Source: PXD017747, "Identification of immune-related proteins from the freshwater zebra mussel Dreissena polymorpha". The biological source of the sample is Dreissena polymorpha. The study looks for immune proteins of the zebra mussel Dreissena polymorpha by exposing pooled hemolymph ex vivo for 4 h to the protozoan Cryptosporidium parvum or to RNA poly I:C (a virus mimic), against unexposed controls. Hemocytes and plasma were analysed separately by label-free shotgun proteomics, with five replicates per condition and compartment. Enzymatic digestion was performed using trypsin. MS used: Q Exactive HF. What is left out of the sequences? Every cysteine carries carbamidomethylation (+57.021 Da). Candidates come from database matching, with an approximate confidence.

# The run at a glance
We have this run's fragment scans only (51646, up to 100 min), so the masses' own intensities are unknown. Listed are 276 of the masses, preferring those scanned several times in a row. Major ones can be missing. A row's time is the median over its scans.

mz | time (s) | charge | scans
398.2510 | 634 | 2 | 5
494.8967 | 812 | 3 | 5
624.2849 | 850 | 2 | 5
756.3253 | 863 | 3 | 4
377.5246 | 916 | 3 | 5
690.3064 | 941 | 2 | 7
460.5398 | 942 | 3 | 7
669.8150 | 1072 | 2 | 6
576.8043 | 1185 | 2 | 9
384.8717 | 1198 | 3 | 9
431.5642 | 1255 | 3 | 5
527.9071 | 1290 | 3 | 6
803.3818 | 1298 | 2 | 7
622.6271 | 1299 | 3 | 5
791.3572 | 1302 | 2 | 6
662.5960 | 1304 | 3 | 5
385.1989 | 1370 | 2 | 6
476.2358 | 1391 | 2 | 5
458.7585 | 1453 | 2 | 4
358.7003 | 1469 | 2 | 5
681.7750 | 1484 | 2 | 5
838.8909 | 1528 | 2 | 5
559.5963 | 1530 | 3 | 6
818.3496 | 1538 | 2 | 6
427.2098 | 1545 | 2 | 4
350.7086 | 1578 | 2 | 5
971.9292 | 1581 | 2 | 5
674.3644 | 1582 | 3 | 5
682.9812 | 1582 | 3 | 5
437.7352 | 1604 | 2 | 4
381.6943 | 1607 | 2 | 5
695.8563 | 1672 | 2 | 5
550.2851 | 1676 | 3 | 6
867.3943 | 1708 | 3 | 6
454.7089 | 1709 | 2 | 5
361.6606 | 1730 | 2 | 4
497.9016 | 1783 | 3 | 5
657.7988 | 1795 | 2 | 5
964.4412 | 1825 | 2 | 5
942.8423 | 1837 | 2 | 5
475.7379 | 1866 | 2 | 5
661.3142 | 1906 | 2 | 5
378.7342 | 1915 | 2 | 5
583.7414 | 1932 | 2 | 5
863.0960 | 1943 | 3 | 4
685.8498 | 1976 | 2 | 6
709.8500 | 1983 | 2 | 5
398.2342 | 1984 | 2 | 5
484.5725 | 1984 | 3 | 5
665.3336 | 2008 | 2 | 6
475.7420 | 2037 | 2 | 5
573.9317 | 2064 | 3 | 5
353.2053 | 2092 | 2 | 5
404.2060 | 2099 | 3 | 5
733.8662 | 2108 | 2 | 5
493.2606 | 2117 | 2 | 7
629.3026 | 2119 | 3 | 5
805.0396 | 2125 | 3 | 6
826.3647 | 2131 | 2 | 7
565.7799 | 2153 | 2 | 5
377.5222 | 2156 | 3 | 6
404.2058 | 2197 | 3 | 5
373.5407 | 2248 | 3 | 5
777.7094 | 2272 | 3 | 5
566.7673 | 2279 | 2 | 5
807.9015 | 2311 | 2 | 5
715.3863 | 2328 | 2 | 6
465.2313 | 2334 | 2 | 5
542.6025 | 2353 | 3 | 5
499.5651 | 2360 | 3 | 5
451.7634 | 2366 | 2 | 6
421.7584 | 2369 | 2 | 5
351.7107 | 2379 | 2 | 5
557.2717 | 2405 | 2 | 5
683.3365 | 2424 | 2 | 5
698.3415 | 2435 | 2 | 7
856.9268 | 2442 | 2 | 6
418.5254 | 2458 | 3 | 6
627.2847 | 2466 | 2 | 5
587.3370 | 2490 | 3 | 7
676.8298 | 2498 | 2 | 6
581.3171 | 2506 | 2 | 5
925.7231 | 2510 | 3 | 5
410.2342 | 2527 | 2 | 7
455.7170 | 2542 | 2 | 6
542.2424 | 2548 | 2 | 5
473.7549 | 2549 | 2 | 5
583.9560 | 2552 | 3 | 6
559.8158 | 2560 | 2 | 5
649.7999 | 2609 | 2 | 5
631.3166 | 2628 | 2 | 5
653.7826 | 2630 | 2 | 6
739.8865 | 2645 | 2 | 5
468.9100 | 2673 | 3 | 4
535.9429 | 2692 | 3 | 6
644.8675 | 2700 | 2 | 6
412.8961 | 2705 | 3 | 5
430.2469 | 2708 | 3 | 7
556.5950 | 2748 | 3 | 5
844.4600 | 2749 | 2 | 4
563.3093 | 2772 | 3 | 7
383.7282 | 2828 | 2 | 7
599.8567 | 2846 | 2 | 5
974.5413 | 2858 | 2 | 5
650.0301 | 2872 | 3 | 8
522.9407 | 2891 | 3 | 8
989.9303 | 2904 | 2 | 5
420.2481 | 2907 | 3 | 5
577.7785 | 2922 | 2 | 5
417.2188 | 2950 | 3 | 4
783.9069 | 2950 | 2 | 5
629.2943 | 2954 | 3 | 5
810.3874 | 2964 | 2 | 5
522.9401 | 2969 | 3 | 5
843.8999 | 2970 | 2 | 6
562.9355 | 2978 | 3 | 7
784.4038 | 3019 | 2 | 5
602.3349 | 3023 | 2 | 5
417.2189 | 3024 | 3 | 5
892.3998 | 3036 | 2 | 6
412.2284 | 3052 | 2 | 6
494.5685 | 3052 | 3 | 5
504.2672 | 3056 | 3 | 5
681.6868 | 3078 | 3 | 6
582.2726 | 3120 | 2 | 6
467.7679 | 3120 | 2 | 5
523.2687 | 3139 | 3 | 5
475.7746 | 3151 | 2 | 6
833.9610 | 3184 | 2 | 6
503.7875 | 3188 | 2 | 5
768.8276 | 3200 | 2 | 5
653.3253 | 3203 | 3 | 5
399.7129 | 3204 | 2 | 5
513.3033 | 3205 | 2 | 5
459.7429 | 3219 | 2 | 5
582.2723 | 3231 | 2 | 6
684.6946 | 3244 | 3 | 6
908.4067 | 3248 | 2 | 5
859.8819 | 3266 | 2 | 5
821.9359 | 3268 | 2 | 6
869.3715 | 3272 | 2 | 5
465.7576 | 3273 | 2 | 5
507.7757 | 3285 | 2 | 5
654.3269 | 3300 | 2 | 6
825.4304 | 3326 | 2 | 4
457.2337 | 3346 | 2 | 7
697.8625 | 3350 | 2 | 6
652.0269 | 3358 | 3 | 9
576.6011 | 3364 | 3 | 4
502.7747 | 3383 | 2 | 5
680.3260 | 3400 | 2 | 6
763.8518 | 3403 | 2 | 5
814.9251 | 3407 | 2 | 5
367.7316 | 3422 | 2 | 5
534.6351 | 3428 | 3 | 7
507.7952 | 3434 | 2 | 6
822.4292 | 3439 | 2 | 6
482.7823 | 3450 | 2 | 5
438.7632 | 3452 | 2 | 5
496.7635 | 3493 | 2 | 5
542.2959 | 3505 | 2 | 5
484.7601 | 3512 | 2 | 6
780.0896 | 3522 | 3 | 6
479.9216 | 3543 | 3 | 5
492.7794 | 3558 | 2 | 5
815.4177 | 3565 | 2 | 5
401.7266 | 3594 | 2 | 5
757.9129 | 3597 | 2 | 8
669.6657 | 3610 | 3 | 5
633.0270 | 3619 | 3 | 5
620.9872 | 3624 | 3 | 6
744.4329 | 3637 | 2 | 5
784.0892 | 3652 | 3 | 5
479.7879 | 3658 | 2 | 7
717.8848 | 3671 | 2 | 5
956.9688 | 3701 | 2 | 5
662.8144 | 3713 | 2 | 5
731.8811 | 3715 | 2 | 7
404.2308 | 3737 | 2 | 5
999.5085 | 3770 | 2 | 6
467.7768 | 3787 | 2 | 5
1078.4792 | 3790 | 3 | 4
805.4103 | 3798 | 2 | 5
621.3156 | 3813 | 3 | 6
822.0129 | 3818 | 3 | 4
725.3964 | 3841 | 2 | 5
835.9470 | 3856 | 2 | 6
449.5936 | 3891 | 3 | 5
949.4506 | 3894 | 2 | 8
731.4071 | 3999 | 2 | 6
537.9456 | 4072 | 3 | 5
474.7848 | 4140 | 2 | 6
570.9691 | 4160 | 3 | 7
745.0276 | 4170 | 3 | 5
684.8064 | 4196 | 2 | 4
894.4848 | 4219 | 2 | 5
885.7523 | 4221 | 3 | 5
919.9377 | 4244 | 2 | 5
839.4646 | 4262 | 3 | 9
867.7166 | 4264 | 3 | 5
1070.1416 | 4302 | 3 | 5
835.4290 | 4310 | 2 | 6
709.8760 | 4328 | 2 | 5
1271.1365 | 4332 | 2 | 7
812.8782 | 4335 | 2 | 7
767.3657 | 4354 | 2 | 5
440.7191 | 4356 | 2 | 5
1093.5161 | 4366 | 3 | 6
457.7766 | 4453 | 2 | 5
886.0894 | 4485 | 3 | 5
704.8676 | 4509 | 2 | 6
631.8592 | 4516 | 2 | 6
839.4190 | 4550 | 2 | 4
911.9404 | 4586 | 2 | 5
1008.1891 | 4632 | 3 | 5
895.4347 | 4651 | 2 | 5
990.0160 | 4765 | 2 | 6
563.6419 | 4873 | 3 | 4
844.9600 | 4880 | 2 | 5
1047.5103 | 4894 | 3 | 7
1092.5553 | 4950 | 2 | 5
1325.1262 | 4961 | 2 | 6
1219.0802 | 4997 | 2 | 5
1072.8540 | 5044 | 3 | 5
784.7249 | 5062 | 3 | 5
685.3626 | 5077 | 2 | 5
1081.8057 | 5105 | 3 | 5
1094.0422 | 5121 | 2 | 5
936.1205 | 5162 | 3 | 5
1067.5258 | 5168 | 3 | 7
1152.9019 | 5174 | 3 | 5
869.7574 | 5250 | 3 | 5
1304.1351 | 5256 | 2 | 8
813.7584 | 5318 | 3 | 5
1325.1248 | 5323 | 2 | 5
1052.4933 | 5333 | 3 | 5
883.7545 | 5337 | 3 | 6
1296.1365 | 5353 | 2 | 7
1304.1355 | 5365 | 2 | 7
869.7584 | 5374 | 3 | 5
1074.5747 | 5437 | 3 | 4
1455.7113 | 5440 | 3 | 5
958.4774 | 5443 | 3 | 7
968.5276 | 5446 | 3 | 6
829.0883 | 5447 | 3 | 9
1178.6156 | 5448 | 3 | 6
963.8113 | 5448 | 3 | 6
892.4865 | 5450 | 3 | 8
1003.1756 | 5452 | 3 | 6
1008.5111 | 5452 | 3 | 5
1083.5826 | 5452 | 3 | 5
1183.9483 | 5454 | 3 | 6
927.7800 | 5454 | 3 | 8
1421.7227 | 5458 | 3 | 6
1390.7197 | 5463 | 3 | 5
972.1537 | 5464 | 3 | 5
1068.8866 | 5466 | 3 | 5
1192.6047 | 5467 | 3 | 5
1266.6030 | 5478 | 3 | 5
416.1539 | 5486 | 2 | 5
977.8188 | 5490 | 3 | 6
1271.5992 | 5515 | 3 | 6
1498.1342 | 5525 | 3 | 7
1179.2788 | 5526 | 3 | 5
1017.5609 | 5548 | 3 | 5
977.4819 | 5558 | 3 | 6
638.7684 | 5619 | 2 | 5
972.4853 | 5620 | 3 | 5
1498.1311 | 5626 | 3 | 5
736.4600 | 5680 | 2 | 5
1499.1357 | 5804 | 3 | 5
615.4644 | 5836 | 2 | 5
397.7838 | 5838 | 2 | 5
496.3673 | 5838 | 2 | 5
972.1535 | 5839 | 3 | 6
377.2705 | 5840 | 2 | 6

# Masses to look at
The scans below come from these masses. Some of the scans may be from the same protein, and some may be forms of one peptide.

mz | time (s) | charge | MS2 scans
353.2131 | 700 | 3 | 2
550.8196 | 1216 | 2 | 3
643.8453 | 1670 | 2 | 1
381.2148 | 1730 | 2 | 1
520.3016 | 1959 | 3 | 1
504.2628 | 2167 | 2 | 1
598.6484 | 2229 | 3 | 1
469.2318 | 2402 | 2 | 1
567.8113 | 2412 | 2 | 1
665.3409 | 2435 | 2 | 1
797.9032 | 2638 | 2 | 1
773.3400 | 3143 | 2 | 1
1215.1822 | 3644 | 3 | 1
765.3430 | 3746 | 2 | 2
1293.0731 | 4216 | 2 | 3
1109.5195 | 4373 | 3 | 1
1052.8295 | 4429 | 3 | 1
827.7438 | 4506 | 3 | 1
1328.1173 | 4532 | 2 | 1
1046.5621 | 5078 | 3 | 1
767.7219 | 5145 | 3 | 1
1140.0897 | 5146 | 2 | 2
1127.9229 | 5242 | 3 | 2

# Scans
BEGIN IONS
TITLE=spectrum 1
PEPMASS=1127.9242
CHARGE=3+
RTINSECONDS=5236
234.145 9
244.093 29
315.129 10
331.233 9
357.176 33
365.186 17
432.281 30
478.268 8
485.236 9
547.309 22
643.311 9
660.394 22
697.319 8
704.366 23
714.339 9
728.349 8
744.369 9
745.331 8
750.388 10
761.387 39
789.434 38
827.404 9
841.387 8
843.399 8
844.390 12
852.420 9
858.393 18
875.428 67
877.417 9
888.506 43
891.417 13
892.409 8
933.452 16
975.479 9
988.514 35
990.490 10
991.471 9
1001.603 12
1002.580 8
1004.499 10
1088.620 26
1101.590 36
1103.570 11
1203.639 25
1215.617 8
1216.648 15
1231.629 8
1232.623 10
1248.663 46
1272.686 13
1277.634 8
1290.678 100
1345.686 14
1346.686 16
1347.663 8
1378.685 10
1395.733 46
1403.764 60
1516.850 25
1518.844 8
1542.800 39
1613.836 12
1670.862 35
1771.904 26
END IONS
Matched peaks: y3 +ALK (331.233); y4 +T (432.281); y5 +D (547.309); y6 +L (660.394); y7 +E (789.434); y8 +V (888.506); y10 +SL (1088.620); y11 +D (1203.639); y12 +S (1290.678); y13 +I (1403.764); y14 +L (1516.850); b3 +INE (357.176); b9 (975.479); b10 +K (1103.570); b11 +L (1216.648); b12 +E (1345.686); b16++ (933.452); b8-H2O (858.393); b15-NH3++ (843.399); internal NE (244.093); b12 13C (1346.686)
Assignment: INEMTSSLVKLENENYLISDSLVELDTALK (0.90)
Protein: Apple domain-containing protein (DPMN_077637, A0A9D3YR08)

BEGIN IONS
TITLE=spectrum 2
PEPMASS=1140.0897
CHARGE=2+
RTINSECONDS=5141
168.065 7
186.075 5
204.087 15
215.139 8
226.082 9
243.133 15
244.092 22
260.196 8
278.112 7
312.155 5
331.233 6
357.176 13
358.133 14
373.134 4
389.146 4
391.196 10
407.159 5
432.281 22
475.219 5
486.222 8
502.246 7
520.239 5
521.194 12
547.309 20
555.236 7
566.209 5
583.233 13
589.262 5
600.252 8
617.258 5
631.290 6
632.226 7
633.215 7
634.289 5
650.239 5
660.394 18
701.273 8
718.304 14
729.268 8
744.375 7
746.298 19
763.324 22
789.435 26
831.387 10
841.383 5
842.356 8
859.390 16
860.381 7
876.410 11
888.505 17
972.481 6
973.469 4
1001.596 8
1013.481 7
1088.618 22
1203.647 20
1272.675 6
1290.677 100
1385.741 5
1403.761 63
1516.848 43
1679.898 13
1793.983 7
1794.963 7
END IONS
Against scan 1, this peptide measures about 1102.59 Da lighter. The peaks in common include scan 1's y6, y7, y8, y10, y11, y12, y13 and y14.
Matched peaks: y2 +LK (260.196); y3 +A (331.233); y4 +T (432.281); y5 +D (547.309); y6 +L (660.394); y7 +E (789.435); y8 +V (888.505); y9 +L (1001.596); y10 +S (1088.618); y11 +D (1203.647); y12 +S (1290.677); y13 +I (1403.761); y14 +L (1516.848); y15 +Y (1679.898); b2 +LE (243.133); b3 +N (357.176); b4 +E (486.222); b6 +NY (763.324); b7 +L (876.410); y12-H2O (1272.675); y13-H2O (1385.741); b5-NH3 (583.233); b6-NH3 (746.298); b7-NH3 (859.390); a2 (215.139); internal EN-H2O (226.082); internal EN (244.092); internal NY (278.112); internal NEN (358.133); internal ENE (373.134); internal ENY-H2O (389.146); internal NYL (391.196); internal ENY (407.159); internal ENYL (520.239); internal NENY (521.194)
Assignment: LENENYLISDSLVELDTALK (0.99)
Protein: Apple domain-containing protein (DPMN_077637, A0A9D3YR08)

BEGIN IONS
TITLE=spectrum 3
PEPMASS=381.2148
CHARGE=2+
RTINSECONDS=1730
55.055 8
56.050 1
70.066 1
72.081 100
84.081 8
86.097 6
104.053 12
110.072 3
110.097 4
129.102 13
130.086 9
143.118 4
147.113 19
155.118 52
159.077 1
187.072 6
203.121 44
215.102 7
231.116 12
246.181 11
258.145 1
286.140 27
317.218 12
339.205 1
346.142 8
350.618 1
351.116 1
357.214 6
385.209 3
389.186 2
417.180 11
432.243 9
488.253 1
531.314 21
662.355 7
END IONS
Matched peaks: y1 +K (147.113); y2 +V (246.181); y3 +A (317.218); y4 +D (432.243); y5 +V (531.314); y6 +M (662.355); b2 +VM (231.116); y1-H2O (129.102); y1-NH3 (130.086); a2 (203.121); internal DA-CO (159.077); internal DA (187.072); internal VD (215.102); internal VDA (286.140); internal MVD (346.142); internal VDAV (385.209); internal MVDA (417.180); V immonium (72.081); K-NH3 immonium (84.081); M immonium (104.053)
Assignment: VMVDAVK (0.99)
Protein: Apple domain-containing protein (DPMN_077637, A0A9D3YR08)

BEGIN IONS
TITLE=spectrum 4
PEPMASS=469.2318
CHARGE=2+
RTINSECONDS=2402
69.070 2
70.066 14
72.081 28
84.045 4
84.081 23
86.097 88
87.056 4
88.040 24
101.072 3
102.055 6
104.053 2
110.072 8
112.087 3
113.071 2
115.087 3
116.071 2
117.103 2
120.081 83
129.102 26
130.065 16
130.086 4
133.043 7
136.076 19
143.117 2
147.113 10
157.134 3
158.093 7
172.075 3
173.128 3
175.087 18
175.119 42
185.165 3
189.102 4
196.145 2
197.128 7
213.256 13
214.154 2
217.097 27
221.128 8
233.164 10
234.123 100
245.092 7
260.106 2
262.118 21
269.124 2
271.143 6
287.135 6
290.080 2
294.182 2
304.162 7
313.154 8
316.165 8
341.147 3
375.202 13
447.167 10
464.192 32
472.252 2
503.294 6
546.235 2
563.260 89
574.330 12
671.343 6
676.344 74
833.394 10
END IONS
Matched peaks: y1 +R (175.119); y2 +E (304.162); y3 +C (464.192); y4 +V (563.260); y5 +I (676.344); b2 +NF (262.118); b3 +I (375.202); y1-NH3 (158.093); y2-NH3 (287.135); y3-NH3 (447.167); y4-NH3 (546.235); b2-NH3 (245.092); a1 (87.056); a2 (234.123); internal VC (260.106); internal CE (290.080); V immonium (72.081); E-H2O immonium (84.045); L/I immonium (86.097); E immonium (102.055); R-NH3 immonium (112.087); F immonium (120.081); C(cam) immonium (133.043)
Assignment: NFIVCER (0.98)
Protein: Chitin-binding type-2 domain-containing protein (DPMN_086255, A0A9D4BL03)

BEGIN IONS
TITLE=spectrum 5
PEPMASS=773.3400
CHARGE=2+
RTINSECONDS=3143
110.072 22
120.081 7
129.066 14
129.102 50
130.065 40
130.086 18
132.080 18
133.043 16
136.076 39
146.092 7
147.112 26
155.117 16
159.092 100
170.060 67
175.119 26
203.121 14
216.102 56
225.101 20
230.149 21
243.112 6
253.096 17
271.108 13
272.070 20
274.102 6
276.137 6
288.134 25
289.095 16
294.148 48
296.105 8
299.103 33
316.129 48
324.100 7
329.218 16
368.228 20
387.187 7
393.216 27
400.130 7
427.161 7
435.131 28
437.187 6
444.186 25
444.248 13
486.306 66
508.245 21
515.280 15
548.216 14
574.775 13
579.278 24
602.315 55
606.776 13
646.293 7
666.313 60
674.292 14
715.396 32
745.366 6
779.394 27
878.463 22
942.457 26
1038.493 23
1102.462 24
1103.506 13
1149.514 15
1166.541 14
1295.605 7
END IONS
Matched peaks: y1 +K (147.112); y2 +M[Oxidation] (294.148); y3 +V (393.216); y4 +D (508.245); y5 +A (579.278); y6 +S (666.313); y7 +L (779.394); y8 +Y (942.457); b2 +WE (316.129); b3 +Q (444.186); y1-H2O (129.102); y1-NH3 (130.086); y2-CH4SO (230.149); y2-H2O (276.137); y3-CH4SO (329.218); y5-CH4SO (515.280); y6-CH4SO (602.315); y7-CH4SO (715.396); y8-CH4SO (878.463); y9-CH4SO (1038.493); y10-CH4SO (1166.541); y10-H2O++ (606.776); b3-NH3 (427.161); a2 (288.134); internal SAD (274.102); internal LSAD (387.187); internal CYL (437.187); C(cam) immonium (133.043); Y immonium (136.076); W immonium (159.092)
Assignment: WEQCYLSADVM[Oxidation]K (0.99)
Protein: Apple domain-containing protein (DPMN_077637, A0A9D3YR08)

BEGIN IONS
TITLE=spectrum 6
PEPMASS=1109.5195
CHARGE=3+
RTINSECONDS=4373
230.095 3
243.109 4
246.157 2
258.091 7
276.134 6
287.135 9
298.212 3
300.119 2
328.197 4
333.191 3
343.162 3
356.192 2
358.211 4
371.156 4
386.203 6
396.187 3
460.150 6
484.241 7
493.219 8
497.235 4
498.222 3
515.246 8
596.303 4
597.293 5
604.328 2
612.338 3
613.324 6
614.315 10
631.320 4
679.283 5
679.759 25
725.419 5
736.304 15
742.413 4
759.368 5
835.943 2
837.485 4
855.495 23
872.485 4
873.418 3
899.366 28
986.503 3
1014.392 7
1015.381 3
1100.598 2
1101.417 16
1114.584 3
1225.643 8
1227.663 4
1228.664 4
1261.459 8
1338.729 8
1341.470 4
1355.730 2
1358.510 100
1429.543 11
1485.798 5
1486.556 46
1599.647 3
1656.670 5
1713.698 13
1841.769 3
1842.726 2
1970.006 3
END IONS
Matched peaks: y2 +AR (246.157); y3 +S (333.191); y4 +C (493.219); y6 +GE (679.283); y7 +G (736.304); y8 +Y (899.366); y9 +D (1014.392); y10 +S (1101.417); y11 +C (1261.459); y12 +P (1358.510); y12++ (679.759); y13 +A (1429.543); y14 +G (1486.556); y15 +I (1599.647); y16 +G (1656.670); y17 +G (1713.698); y18 +Q (1841.769); b3 +TAN (287.135); b4 +V (386.203); b5 +E (515.246); b6 +V (614.315); b7 +K (742.413); b8 +I (855.495); b12 (1225.643); b12++ (613.324); b13 +L (1338.729); b14 +F (1485.798); b16++ +QG (835.943); y12-NH3 (1341.470); b5-H2O (497.235); b5-NH3 (498.222); b6-H2O (596.303); b6-NH3 (597.293); b8-H2O (837.485); b12-H2O++ (604.328); a4 (358.211); internal PC-CO (230.095); internal QGG (243.109); internal PC (258.091); internal FQ (276.134); internal PDS (300.119); internal NVE (343.162); internal QGGI (356.192); internal PDSA (371.156); internal PCSD (460.150); internal PDSAL (484.241)
Assignment: TANVEVKIPDSALFQGGIGAPCSDYGGECSAR (0.99)
Protein: Apple domain-containing protein (DPMN_077637, A0A9D3YR08)

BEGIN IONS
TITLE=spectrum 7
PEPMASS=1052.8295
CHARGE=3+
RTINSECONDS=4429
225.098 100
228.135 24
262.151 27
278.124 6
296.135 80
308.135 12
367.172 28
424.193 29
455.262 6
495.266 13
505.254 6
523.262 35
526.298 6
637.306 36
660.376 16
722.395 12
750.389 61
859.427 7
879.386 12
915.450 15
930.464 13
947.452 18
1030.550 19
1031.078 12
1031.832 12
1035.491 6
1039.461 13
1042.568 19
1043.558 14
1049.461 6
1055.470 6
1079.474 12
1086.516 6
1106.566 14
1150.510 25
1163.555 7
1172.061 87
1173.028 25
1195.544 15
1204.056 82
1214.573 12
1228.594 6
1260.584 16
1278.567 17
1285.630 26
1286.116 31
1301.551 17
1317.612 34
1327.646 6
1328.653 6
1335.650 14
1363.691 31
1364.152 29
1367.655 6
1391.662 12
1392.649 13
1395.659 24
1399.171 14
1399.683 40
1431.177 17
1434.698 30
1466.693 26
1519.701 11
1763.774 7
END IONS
Matched peaks: y2 +SR (262.151); y5 +RLE (660.376); y9 (1106.566); y16++ (947.452); y21++ (1204.056); y22++ +I (1260.584); y23++ +N (1317.612); y25++ +GV (1395.659); y26++ +A (1431.177); y27++ +A (1466.693); b2 +SH (225.098); b3 +A (296.135); b4 +A (367.172); b5 +G (424.193); b6 +V (523.262); b7 +N (637.306); b8 +I (750.389); b14 (1392.649); y9-CH4SO (1042.568); y16-CH4SO++ (915.450); y21-NH3++ (1195.544); y22-CH4SO++ (1228.594); y26-CH4SO++ (1399.171); y27-CH4SO++ (1434.698); b3-H2O (278.124); b6-H2O (505.254); a6 (495.266); a8 (722.395); internal NI (228.135); y26-CH4SO++ 13C (1399.683)
Assignment: SHAAGVNIPAETDETEAEIDAM[Oxidation]IDRLESR (0.90)
Protein: Apple domain-containing protein (DPMN_077637, A0A9D3YR08)

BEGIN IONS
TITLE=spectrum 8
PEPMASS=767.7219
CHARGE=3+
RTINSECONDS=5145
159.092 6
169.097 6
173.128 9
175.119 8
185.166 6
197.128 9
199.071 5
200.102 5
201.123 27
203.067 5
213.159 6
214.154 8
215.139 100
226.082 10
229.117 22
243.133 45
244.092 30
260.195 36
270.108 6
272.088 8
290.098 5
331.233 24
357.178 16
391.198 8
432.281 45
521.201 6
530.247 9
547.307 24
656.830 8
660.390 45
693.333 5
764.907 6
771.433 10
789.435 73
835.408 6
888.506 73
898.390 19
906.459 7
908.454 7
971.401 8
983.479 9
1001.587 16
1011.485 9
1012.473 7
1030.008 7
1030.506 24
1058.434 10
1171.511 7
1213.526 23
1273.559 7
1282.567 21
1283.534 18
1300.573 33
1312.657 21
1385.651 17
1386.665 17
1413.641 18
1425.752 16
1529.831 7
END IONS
Against scan 2, this peptide measures about 21.98 Da heavier. Shared peaks include scan 2's y2, y3, y4, y5, y6, y7, y8 and y9. Shifted by that mass: scan 2's y12 to 1312.657, y13 to 1425.752.
Matched peaks: y2 +LK (260.195); y3 +A (331.233); y4 +T (432.281); y5 +D (547.307); y6 +L (660.390); y7 +E (789.435); y8 +V (888.506); y9 +L (1001.587); y12 +SD[Cation:Na]S (1312.657); y12++ (656.830); y13 +I (1425.752); y16++ +NYL (908.454); y18++ +NE (1030.008); b2 +LE (243.133); b3 +N (357.178); b10 (1213.526); b11 +S (1300.573); b12 +L (1413.641); y7-H2O (771.433); b11-H2O (1282.567); b11-NH3 (1283.534); a2 (215.139); a12 (1385.651); internal IS-CO (173.128); internal LV-CO (185.166); internal IS (201.123); internal LV (213.159); internal EN-H2O (226.082); internal VE (229.117); internal EN (244.092); internal NYL (391.198); a12 13C (1386.665)
Assignment: LENENYLISDSLVELDTALK and a sodium ion in place of a proton (+21.982 Da), position not fixed by the fragments (0.90)
Protein: Apple domain-containing protein (DPMN_077637, A0A9D3YR08)

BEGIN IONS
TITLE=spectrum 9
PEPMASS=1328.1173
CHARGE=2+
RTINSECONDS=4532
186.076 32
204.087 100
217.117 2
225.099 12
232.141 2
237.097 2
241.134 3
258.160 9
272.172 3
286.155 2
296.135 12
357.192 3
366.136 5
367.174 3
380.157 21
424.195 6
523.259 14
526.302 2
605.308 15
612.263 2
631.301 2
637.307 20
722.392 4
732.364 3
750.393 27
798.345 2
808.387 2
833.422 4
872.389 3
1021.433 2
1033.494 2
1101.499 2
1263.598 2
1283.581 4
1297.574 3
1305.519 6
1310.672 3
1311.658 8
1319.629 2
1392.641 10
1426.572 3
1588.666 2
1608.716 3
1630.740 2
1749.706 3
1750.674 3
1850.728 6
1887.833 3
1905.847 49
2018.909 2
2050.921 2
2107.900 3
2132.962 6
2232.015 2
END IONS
Relative to scan 7, this peptide measures about 501.25 Da lighter. Recurring here: scan 7's b2, b3, b4, b5, b6, b7, b8 and b14. Shifted by that mass: that scan's y9 to 605.308 (y5 here).
Matched peaks: y5 (605.308); y7 +ID (833.422); y9 +AE (1033.494); y14 (1608.716); y17 +PAE (1905.847); y18 +I (2018.909); y19 +N (2132.962); y20 +V (2232.015); b2 +SH (225.099); b3 +A (296.135); b4 +A (367.174); b5 +G (424.195); b6 +V (523.259); b7 +N (637.307); b8 +I (750.393); b13 (1263.598); b14 +E (1392.641); b20 (2050.921); y17-H2O (1887.833); a8 (722.392)
Assignment: SHAAGVNIPAETDETEAEIDAMIDR (0.99)
Protein: Apple domain-containing protein (DPMN_077637, A0A9D3YR08)

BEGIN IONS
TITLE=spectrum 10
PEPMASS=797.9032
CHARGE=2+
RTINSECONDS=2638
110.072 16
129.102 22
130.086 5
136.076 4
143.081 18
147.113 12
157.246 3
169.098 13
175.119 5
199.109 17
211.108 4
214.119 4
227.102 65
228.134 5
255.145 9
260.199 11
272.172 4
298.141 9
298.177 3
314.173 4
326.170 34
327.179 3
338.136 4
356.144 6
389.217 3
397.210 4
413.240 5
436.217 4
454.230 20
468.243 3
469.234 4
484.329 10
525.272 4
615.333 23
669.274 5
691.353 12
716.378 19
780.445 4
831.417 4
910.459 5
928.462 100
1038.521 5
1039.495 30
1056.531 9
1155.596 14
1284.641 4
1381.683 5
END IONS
Matched peaks: y1 +K (147.113); y2 +L (260.199); y5 +PEE (615.333); y6 +T (716.378); y7 +D (831.417); y8 +P (928.462); y9 +Q (1056.531); y10 +V (1155.596); y11 +E (1284.641); y12 +P (1381.683); y12++ (691.353); b2 +AA (143.081); b3 +A (214.119); y1-H2O (129.102); y1-NH3 (130.086); y8-H2O (910.459); y9-H2O (1038.521); y9-NH3 (1039.495); internal AP (169.098); internal TP (199.109); internal PE (227.102); internal VQ (228.134); internal APE (298.141); internal PEV (326.170); internal PEE-H2O (338.136); internal PEE (356.144); internal APEV (397.210); internal PEVQ (454.230); internal PEEL (469.234); internal PDTPEE (669.274)
Assignment: AAAPEVQPDTPEELK (0.99)
Protein: maleylacetoacetate isomerase (DPMN_095973, A0A9D4L8X0)

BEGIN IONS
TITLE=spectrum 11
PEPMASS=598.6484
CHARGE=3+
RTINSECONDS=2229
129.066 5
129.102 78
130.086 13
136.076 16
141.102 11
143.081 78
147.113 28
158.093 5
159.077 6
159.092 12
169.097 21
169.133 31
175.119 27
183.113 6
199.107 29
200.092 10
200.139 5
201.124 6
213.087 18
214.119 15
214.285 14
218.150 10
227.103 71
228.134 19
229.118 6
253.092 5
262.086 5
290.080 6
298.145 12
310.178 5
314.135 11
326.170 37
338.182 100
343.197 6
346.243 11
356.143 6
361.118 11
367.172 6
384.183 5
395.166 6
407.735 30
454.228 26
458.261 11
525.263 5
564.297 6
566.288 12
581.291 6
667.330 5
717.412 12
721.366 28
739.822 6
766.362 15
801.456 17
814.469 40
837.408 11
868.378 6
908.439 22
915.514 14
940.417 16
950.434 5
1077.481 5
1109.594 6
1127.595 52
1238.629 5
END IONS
Compared with scan 10, the neutral mass is about 199.13 Da heavier. Shared peaks include scan 10's b2, b3 and y1. Moved by the same mass: that scan's y5 to 814.469 (y7 here), y6 to 915.514 (y8 here), y8 to 1127.595 (y10 here).
Matched peaks: y1 +K (147.113); y2 +A (218.150); y3 +K (346.243); y6 +EEL (717.412); y7 +P (814.469); y7++ (407.735); y8 +T (915.514); y8++ (458.261); y10 +PD (1127.595); y10++ (564.297); b2 +AA (143.081); b3 +A (214.119); b7 (667.330); y1-H2O (129.102); y1-NH3 (130.086); y2-H2O (200.139); y2-NH3 (201.124); y10-H2O (1109.594); y11-NH3 (1238.629); internal PDT (314.135); internal PEV (326.170); internal PEE (356.143); internal PEVQ (454.228)
Assignment: AAAPEVQPDTPEELKAK (0.99)
Protein: maleylacetoacetate isomerase (DPMN_095973, A0A9D4L8X0)
Likely co-fragmented peptide: CEAANAFVCR [z=2] - y1 (175.119); b2 (290.080); b3 (361.118); y6 (766.362); y7 (837.408); y8 (908.439)

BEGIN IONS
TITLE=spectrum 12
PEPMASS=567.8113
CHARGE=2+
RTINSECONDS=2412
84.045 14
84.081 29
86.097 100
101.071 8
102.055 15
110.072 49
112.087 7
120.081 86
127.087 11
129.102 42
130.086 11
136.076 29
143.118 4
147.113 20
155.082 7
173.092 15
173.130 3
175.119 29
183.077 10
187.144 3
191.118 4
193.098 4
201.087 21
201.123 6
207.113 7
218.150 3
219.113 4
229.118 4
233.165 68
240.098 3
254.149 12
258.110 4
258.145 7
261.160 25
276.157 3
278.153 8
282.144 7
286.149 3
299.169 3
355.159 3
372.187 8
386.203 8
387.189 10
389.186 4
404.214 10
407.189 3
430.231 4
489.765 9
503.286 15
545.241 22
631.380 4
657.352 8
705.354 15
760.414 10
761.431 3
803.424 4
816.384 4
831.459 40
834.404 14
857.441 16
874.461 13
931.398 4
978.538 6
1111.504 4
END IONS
Matched peaks: none made
Assignment: none found

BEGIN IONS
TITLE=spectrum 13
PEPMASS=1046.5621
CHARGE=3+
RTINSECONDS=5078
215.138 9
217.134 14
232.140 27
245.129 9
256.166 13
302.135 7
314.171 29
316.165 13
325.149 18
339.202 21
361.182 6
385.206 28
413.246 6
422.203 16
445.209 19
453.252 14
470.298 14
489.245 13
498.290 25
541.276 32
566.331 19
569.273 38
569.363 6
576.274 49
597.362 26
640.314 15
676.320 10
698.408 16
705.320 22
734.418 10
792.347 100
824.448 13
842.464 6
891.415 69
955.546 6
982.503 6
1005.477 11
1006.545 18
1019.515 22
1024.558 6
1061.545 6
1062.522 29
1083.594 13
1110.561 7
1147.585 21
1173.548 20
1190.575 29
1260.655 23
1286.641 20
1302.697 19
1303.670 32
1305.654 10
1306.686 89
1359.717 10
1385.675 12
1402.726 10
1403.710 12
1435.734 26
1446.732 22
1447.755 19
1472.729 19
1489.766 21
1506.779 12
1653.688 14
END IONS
Matched peaks: y2 +GR (232.140); y3 +E (361.182); y4 +Q (489.245); y4++ (245.129); y5 +S (576.274); y6 +E (705.320); y7 +S (792.347); y8 +V (891.415); y9 +K[Carbamyl] (1062.522); y10 +Q (1190.575); y11 +L (1303.670); y12 +V (1402.726); y13 +S (1489.766); b3 +ALA (256.166); b4 +E (385.206); b5 +L (498.290); b6 +V (597.362); b7 +T (698.408); b9 +SG (842.464); b10 +I (955.546); b11 +Q (1083.594); y10-NH3 (1173.548); y11-NH3 (1286.641); y13-NH3 (1472.729); b9-H2O (824.448); a5 (470.298); a6 (569.363); internal LAE (314.171); internal IQP (339.202); internal PIQNL (566.331)
Assignment: ALAELVTSGIQPIQNLSVLQK[Carbamyl]VSESQEGR (0.90)
Protein: maleylacetoacetate isomerase (DPMN_095973, A0A9D4L8X0)

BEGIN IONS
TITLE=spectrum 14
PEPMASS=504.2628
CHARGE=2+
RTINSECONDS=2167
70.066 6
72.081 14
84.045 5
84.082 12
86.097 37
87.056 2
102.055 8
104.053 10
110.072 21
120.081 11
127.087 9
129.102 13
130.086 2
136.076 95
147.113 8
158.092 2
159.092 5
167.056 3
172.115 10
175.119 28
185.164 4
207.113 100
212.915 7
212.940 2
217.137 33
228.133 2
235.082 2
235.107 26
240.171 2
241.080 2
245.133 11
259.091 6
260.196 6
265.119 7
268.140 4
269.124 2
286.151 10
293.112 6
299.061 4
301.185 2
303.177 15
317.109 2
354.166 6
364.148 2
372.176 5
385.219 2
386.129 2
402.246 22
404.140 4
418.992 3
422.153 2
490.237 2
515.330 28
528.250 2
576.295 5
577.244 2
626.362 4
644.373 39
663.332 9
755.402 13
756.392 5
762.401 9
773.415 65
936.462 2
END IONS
Matched peaks: y1 +R (175.119); y2 +Q (303.177); y3 +V (402.246); y4 +L (515.330); y5 +E (644.373); y6 +E (773.415); b2 +AY (235.107); b3 +E (364.148); y1-NH3 (158.092); y2-NH3 (286.151); y3-NH3 (385.219); y5-H2O (626.362); y6-H2O (755.402); y6-NH3 (756.392); a2 (207.113); internal VQ (228.133); internal EE-H2O (241.080); internal EE (259.091); internal YE-CO (265.119); internal YE (293.112); internal EEL-H2O (354.166); internal EEL (372.176); internal YEE (422.153); V immonium (72.081); E-H2O immonium (84.045); L/I immonium (86.097); E immonium (102.055); Y immonium (136.076)
Assignment: AYEELVQR (0.99)
Protein: maleylacetoacetate isomerase (DPMN_095973, A0A9D4L8X0)

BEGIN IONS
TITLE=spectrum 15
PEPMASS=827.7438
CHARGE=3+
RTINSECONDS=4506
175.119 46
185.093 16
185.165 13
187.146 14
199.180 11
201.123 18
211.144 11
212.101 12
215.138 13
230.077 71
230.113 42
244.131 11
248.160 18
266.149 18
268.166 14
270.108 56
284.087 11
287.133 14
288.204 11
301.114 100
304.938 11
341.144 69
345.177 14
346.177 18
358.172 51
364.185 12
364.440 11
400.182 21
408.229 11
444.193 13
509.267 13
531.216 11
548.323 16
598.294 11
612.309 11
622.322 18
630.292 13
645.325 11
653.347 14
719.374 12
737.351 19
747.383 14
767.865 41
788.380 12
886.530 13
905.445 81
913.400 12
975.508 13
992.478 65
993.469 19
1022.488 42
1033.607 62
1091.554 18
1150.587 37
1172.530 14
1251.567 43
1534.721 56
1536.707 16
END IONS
Matched peaks: y4 (509.267); y6 +NN (737.351); y9 +DAV (1022.488); y10 +K (1150.587); y17++ (975.508); b2 +ND (230.077); b3 +A (301.114); b4 +V (400.182); b5 +M (531.216); y3-NH3 (345.177); b3-NH3 (284.087)
Assignment: NDAVMKEITDNVKDAVNNFQSK isolated at M+1 (0.90)
Protein: a variant or close relative of Apple domain-containing protein (DPMN_077637, A0A9D3YR08)

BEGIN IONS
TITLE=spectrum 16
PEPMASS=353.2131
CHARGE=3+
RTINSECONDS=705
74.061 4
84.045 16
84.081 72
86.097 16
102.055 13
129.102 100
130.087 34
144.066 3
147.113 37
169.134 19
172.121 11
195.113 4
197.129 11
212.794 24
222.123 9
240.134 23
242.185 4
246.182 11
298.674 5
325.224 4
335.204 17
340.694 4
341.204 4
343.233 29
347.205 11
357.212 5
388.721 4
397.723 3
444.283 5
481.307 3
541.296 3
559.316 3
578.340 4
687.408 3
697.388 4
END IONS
Matched peaks: y1 +K (147.113); y1++ (74.061); y2 +V (246.182); y3 +P (343.233); y3++ (172.121); y4 +T (444.283); y5 +D (559.316); y6 +K (687.408); y1-H2O (129.102); y1-NH3 (130.087); y3-H2O (325.224); y5-H2O (541.296); y6-H2O++ (335.204); b2-H2O (240.134); b4-H2O (481.307); b5-H2O++ (298.674); b6-H2O (697.388); b7-H2O++ (397.723); a1 (102.055); precursor-H2O+++ (347.205); internal PV-CO (169.134); internal PV (197.129); internal LKD (357.212); E-H2O immonium (84.045); K-NH3 immonium (84.081); L/I immonium (86.097)
Assignment: EKLKDTPVK (0.99)
Protein: Apple domain-containing protein (DPMN_077637, A0A9D3YR08)

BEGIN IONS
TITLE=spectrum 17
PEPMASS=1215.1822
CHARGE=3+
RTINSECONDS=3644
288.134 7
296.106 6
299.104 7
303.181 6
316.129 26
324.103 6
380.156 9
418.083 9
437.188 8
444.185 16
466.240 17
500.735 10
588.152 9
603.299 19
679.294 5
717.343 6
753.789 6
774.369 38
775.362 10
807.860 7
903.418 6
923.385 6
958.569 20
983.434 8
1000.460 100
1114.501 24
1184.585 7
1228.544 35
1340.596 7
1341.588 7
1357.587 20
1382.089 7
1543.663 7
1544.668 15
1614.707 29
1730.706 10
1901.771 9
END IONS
Matched peaks: y2 +QR (303.181); y3 +Y (466.240); y4 +H (603.299); y5 +N (717.343); y6 +G (774.369); y7 +E (903.418); y8 +P (1000.460); y8++ (500.735); y9 +N (1114.501); y10 +N (1228.544); y11 +E (1357.587); y11++ (679.294); y12 +W (1543.663); y13 +A (1614.707); y13++ (807.860); y16 +GDD (1901.771); y24++ (1382.089); b2 +WE (316.129); b3 +Q (444.185); y8-NH3 (983.434); a2 (288.134); internal CY-CO (296.106); internal CY (324.103); internal CYL (437.188); y12 13C (1544.668)
Assignment: WEQCYLSADVM[Oxidation]KDVGDDAWENNPEGNHYQR isolated at M+1 (0.99)
Protein: Apple domain-containing protein (DPMN_077637, A0A9D3YR08)

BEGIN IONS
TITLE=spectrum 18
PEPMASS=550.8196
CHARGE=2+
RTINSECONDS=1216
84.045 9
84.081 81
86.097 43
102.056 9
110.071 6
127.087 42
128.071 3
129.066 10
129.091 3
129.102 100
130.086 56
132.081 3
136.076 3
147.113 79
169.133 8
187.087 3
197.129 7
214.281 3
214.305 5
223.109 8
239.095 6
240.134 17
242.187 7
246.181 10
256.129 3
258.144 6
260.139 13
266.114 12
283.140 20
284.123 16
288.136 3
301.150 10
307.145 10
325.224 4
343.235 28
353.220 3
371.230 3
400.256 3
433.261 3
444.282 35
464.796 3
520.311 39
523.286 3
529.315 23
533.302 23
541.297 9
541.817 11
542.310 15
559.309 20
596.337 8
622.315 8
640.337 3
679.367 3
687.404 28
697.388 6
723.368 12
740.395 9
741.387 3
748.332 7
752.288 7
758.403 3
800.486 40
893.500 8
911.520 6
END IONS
Against scan 16, this peptide measures about 43.01 Da heavier. Shared peaks include scan 16's y1, y2, y3, y4, y5 and y6.
Matched peaks: y1 +K (147.113); y2 +V (246.181); y3 +P (343.235); y4 +T (444.282); y5 +D (559.309); y6 +K (687.404); y7 +L (800.486); b2 +EK[Carbamyl] (301.150); b6 (758.403); y1-H2O (129.102); y1-NH3 (130.086); y3-H2O (325.224); y5-H2O (541.297); b2-H2O (283.140); b2-NH3 (284.123); b6-H2O (740.395); a1 (102.056); precursor-H2O++ (541.817); precursor-NH3++ (542.310); internal PV-CO (169.133); internal PV (197.129); internal LK (242.187); E-H2O immonium (84.045); K-NH3 immonium (84.081); L/I immonium (86.097)
Assignment: EK[Carbamyl]LKDTPVK (0.50); alternatively [Carbamyl]-EKLKDTPVK (0.35)
Positional isomers that this scan does not fully resolve.
Protein: Apple domain-containing protein (DPMN_077637, A0A9D3YR08)

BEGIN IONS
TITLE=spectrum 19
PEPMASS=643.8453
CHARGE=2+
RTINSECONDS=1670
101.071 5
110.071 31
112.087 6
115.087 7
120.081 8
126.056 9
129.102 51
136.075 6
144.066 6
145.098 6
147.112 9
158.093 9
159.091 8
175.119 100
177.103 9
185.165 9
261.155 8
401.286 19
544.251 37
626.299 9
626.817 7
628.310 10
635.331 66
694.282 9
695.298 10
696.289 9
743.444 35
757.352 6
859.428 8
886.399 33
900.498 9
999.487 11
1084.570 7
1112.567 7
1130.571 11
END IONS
Matched peaks: y1 +R (175.119); y3 +II (401.286); y6 +NVE (743.444); y10 (1130.571); b5 (544.251); b7 +NV (757.352); b8 +E (886.399); b9 +I (999.487); b10 +I (1112.567); y1-NH3 (158.093); a10 (1084.570); precursor-NH3++ (635.331); Q immonium (101.071); R-NH3 immonium (112.087)
Assignment: RGSQDNVEIIR (0.99)
Protein: Chitin-binding type-2 domain-containing protein (DPMN_086255, A0A9D4BL03)

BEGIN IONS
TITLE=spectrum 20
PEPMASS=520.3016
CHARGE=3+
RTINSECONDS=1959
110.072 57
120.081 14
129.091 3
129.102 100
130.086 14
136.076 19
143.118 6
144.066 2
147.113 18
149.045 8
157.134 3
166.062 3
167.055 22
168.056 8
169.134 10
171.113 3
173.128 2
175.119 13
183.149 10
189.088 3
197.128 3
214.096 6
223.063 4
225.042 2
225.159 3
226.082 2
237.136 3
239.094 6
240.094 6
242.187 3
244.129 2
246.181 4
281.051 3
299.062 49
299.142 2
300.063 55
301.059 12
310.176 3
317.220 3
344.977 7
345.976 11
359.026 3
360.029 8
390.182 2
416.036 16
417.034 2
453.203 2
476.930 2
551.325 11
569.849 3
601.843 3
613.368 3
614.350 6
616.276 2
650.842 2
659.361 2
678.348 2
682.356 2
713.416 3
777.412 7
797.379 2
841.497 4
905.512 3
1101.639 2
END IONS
Compared with scan 3, this peptide measures about 797.47 Da heavier. The peaks in common include that scan's y1, y2 and y3.
Matched peaks: y1 +K (147.113); y2 +V (246.181); y3 +A (317.220); y6 +M[Oxidation]VD (678.348); y7 +V (777.412); y8 +K (905.512); y10 +PV (1101.639); y10++ (551.325); y11++ +T (601.843); y12++ +D (659.361); b2 +LK (242.187); y1-H2O (129.102); y1-NH3 (130.086); y6-CH4SO (614.350); y7-CH4SO (713.416); y11-CH4SO++ (569.849); y12-NH3++ (650.842); b2-NH3 (225.159)
Assignment: LKDTPVKVM[Oxidation]VDAVK (0.90)
Protein: Apple domain-containing protein (DPMN_077637, A0A9D3YR08)

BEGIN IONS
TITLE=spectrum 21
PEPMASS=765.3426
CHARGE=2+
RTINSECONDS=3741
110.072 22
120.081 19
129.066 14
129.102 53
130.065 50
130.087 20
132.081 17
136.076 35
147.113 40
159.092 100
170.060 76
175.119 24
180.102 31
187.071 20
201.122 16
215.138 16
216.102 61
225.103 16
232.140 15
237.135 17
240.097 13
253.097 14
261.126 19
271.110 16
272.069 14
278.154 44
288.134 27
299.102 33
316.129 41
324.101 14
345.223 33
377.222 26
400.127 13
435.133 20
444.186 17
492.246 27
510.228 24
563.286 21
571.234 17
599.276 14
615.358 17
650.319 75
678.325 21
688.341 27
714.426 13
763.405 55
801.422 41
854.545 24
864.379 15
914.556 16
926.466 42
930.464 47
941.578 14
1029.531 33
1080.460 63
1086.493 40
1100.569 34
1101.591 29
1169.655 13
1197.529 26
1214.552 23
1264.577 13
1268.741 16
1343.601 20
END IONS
Against scan 5, this peptide measures about 15.99 Da lighter. Shared peaks include that scan's b2, b3 and y1. Moved by the same mass: that scan's y2 to 278.154, y3 to 377.222, y4 to 492.246, y5 to 563.286, y6 to 650.319.
Matched peaks: y1 +K (147.113); y2 +M (278.154); y3 +V (377.222); y4 +D (492.246); y5 +A (563.286); y6 +S (650.319); y7 +L (763.405); y8 +Y (926.466); y9 +C (1086.493); y10 +Q (1214.552); y11 +E (1343.601); b2 +WE (316.129); b3 +Q (444.186); y1-H2O (129.102); y1-NH3 (130.087); y2-NH3 (261.126); y10-NH3 (1197.529); a2 (288.134); Y immonium (136.076); W immonium (159.092)
Assignment: WEQCYLSADVMK (0.99)
Protein: Apple domain-containing protein (DPMN_077637, A0A9D3YR08)

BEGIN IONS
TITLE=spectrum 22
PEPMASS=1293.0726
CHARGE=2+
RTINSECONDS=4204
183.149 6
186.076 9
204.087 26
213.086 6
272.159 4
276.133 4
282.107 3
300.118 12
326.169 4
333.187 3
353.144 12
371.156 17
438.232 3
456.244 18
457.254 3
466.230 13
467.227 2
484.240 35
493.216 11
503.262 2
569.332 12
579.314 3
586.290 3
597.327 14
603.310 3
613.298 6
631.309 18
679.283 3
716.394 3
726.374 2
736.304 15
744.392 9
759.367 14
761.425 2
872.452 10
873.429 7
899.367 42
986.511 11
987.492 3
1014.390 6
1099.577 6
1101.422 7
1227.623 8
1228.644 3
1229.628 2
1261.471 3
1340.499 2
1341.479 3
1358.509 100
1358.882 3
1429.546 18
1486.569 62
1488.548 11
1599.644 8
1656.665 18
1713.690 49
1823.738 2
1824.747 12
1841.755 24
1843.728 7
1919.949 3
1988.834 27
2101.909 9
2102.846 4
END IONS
Relative to scan 6, the neutral mass is about 741.41 Da lighter. The peaks in common include that scan's y11, y12, y13, y14, y15, y16, y17 and y18. Shifted by that mass: that scan's b12 to 484.240 (b5 here), b13 to 597.327 (b6 here), b14 to 744.392 (b7 here).
Matched peaks: y3 +SAR (333.187); y4 +C (493.216); y6 +GE (679.283); y7 +G (736.304); y8 +Y (899.367); y9 +D (1014.390); y10 +S (1101.422); y11 +C (1261.471); y12 +P (1358.509); y13 +A (1429.546); y14 +G (1486.569); y15 +I (1599.644); y16 +G (1656.665); y17 +G (1713.690); y18 +Q (1841.755); y19 +F (1988.834); y20 +L (2101.909); b3 +IPD (326.169); b5 +SA (484.240); b6 +L (597.327); b7 +F (744.392); b8 +Q (872.452); b11 +GGI (1099.577); b13 +GA (1227.623); y12-H2O (1340.499); y12-NH3 (1341.479); y18-H2O (1823.738); y18-NH3 (1824.747); b5-H2O (466.230); b6-H2O (579.314); b7-H2O (726.374); a2 (183.149); a5 (456.244); a6 (569.332); a7 (716.394); internal PD (213.086); internal SAL (272.159); internal FQ (276.133); internal PDS-H2O (282.107); internal PDS (300.118); internal PDSA (371.156); internal PDSALF (631.309)
Assignment: IPDSALFQGGIGAPCSDYGGECSAR (0.99)
Protein: Apple domain-containing protein (DPMN_077637, A0A9D3YR08)

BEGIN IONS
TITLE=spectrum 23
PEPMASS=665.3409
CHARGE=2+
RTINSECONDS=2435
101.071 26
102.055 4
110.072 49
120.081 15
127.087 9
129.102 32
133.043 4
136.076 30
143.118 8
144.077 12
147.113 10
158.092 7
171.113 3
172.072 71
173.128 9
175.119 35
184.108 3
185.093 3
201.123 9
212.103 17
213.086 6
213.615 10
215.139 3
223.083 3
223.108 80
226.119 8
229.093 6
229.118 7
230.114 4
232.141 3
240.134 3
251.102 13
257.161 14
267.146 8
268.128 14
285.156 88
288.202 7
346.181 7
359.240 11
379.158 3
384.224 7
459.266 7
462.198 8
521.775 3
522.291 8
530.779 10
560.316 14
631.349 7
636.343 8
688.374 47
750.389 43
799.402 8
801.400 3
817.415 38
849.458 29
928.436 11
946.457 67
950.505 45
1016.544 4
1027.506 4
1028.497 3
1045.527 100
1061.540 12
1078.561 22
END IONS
Matched peaks: y1 +R (175.119); y2 +G (232.141); y3 +N (346.181); y4 +L (459.266); y5 +T (560.316); y6 +A (631.349); y7 +G (688.374); y8 +E (817.415); y9 +E (946.457); y10 +V (1045.527); b2 +NG (172.072); b3 +I (285.156); b4 +V (384.224); y1-NH3 (158.092); y8-H2O (799.402); y10-NH3 (1028.497); b3-H2O (267.146); b3-NH3 (268.128); a2 (144.077); a3 (257.161); internal GI-CO (143.118); internal GI (171.113); internal VE-CO (201.123); internal GAT-H2O (212.103); internal TL (215.139); internal VE (229.118); internal GAT (230.114); E immonium (102.055)
Assignment: NGIVEEGATLNGR (0.99)
Protein: Chitin-binding type-2 domain-containing protein (DPMN_086255, A0A9D4BL03)
Likely co-fragmented peptide: SYQTVNNYAIR [z=2] - b2 (251.102); y2 (288.202); y3 (359.240); b3 (379.158); y5 (636.343); y6 (750.389); y7 (849.458); y8 (950.505); y9 (1078.561)

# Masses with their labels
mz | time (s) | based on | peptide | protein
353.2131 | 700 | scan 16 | EKLKDTPVK | Apple domain-containing protein (A0A9D3YR08)
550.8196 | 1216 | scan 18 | EK[Carbamyl]LKDTPVK (site uncertain) | Apple domain-containing protein (A0A9D3YR08)
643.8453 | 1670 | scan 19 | RGSQDNVEIIR | Chitin-binding type-2 domain-containing protein (A0A9D4BL03)
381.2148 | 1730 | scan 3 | VMVDAVK | Apple domain-containing protein (A0A9D3YR08)
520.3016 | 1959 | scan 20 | LKDTPVKVM[Oxidation]VDAVK | Apple domain-containing protein (A0A9D3YR08)
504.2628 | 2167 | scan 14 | AYEELVQR | maleylacetoacetate isomerase (A0A9D4L8X0)
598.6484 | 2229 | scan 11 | AAAPEVQPDTPEELKAK | maleylacetoacetate isomerase (A0A9D4L8X0)
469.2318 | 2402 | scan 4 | NFIVCER | Chitin-binding type-2 domain-containing protein (A0A9D4BL03)
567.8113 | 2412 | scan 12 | unknown | -
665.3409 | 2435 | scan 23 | NGIVEEGATLNGR | Chitin-binding type-2 domain-containing protein (A0A9D4BL03)
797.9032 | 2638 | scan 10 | AAAPEVQPDTPEELK | maleylacetoacetate isomerase (A0A9D4L8X0)
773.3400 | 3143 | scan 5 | WEQCYLSADVM[Oxidation]K | Apple domain-containing protein (A0A9D3YR08)
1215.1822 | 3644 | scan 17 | WEQCYLSADVM[Oxidation]KDVGDDAWENNPEGNHYQR isolated at M+1 | Apple domain-containing protein (A0A9D3YR08)
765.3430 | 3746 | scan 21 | WEQCYLSADVMK | Apple domain-containing protein (A0A9D3YR08)
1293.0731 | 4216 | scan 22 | IPDSALFQGGIGAPCSDYGGECSAR | Apple domain-containing protein (A0A9D3YR08)
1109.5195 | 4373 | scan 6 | TANVEVKIPDSALFQGGIGAPCSDYGGECSAR | Apple domain-containing protein (A0A9D3YR08)
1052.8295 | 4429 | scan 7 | SHAAGVNIPAETDETEAEIDAM[Oxidation]IDRLESR | Apple domain-containing protein (A0A9D3YR08)
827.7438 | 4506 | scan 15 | NDAVMKEITDNVKDAVNNFQSK isolated at M+1 | a variant or close relative of Apple domain-containing protein (A0A9D3YR08)
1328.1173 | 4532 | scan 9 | SHAAGVNIPAETDETEAEIDAMIDR | Apple domain-containing protein (A0A9D3YR08)
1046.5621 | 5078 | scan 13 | ALAELVTSGIQPIQNLSVLQK[Carbamyl]VSESQEGR | maleylacetoacetate isomerase (A0A9D4L8X0)
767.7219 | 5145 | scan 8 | LENENYLISDSLVELDTALK + a sodium ion in place of a proton (+21.982 Da) (site open) | Apple domain-containing protein (A0A9D3YR08)
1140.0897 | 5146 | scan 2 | LENENYLISDSLVELDTALK | Apple domain-containing protein (A0A9D3YR08)
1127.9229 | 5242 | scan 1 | INEMTSSLVKLENENYLISDSLVELDTALK | Apple domain-containing protein (A0A9D3YR08)

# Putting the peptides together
- Scans 1, 2, 3, 5, 6, 7, 8, 9, 15, 16, 17, 18, 20, 21 and 22: 12 peptides of Apple domain-containing protein (DPMN_077637, A0A9D3YR08) or of its close relatives.
- Scans 4, 19 and 23: 3 peptides of Chitin-binding type-2 domain-containing protein (DPMN_086255, A0A9D4BL03). These scans cover residues 64-70 and 374-397 of its 606 residues.
- Scans 10, 11, 13 and 14: 4 peptides of maleylacetoacetate isomerase (DPMN_095973, A0A9D4L8X0). These scans cover residues 100-128, 142-149 and 202-218 of its 218 residues.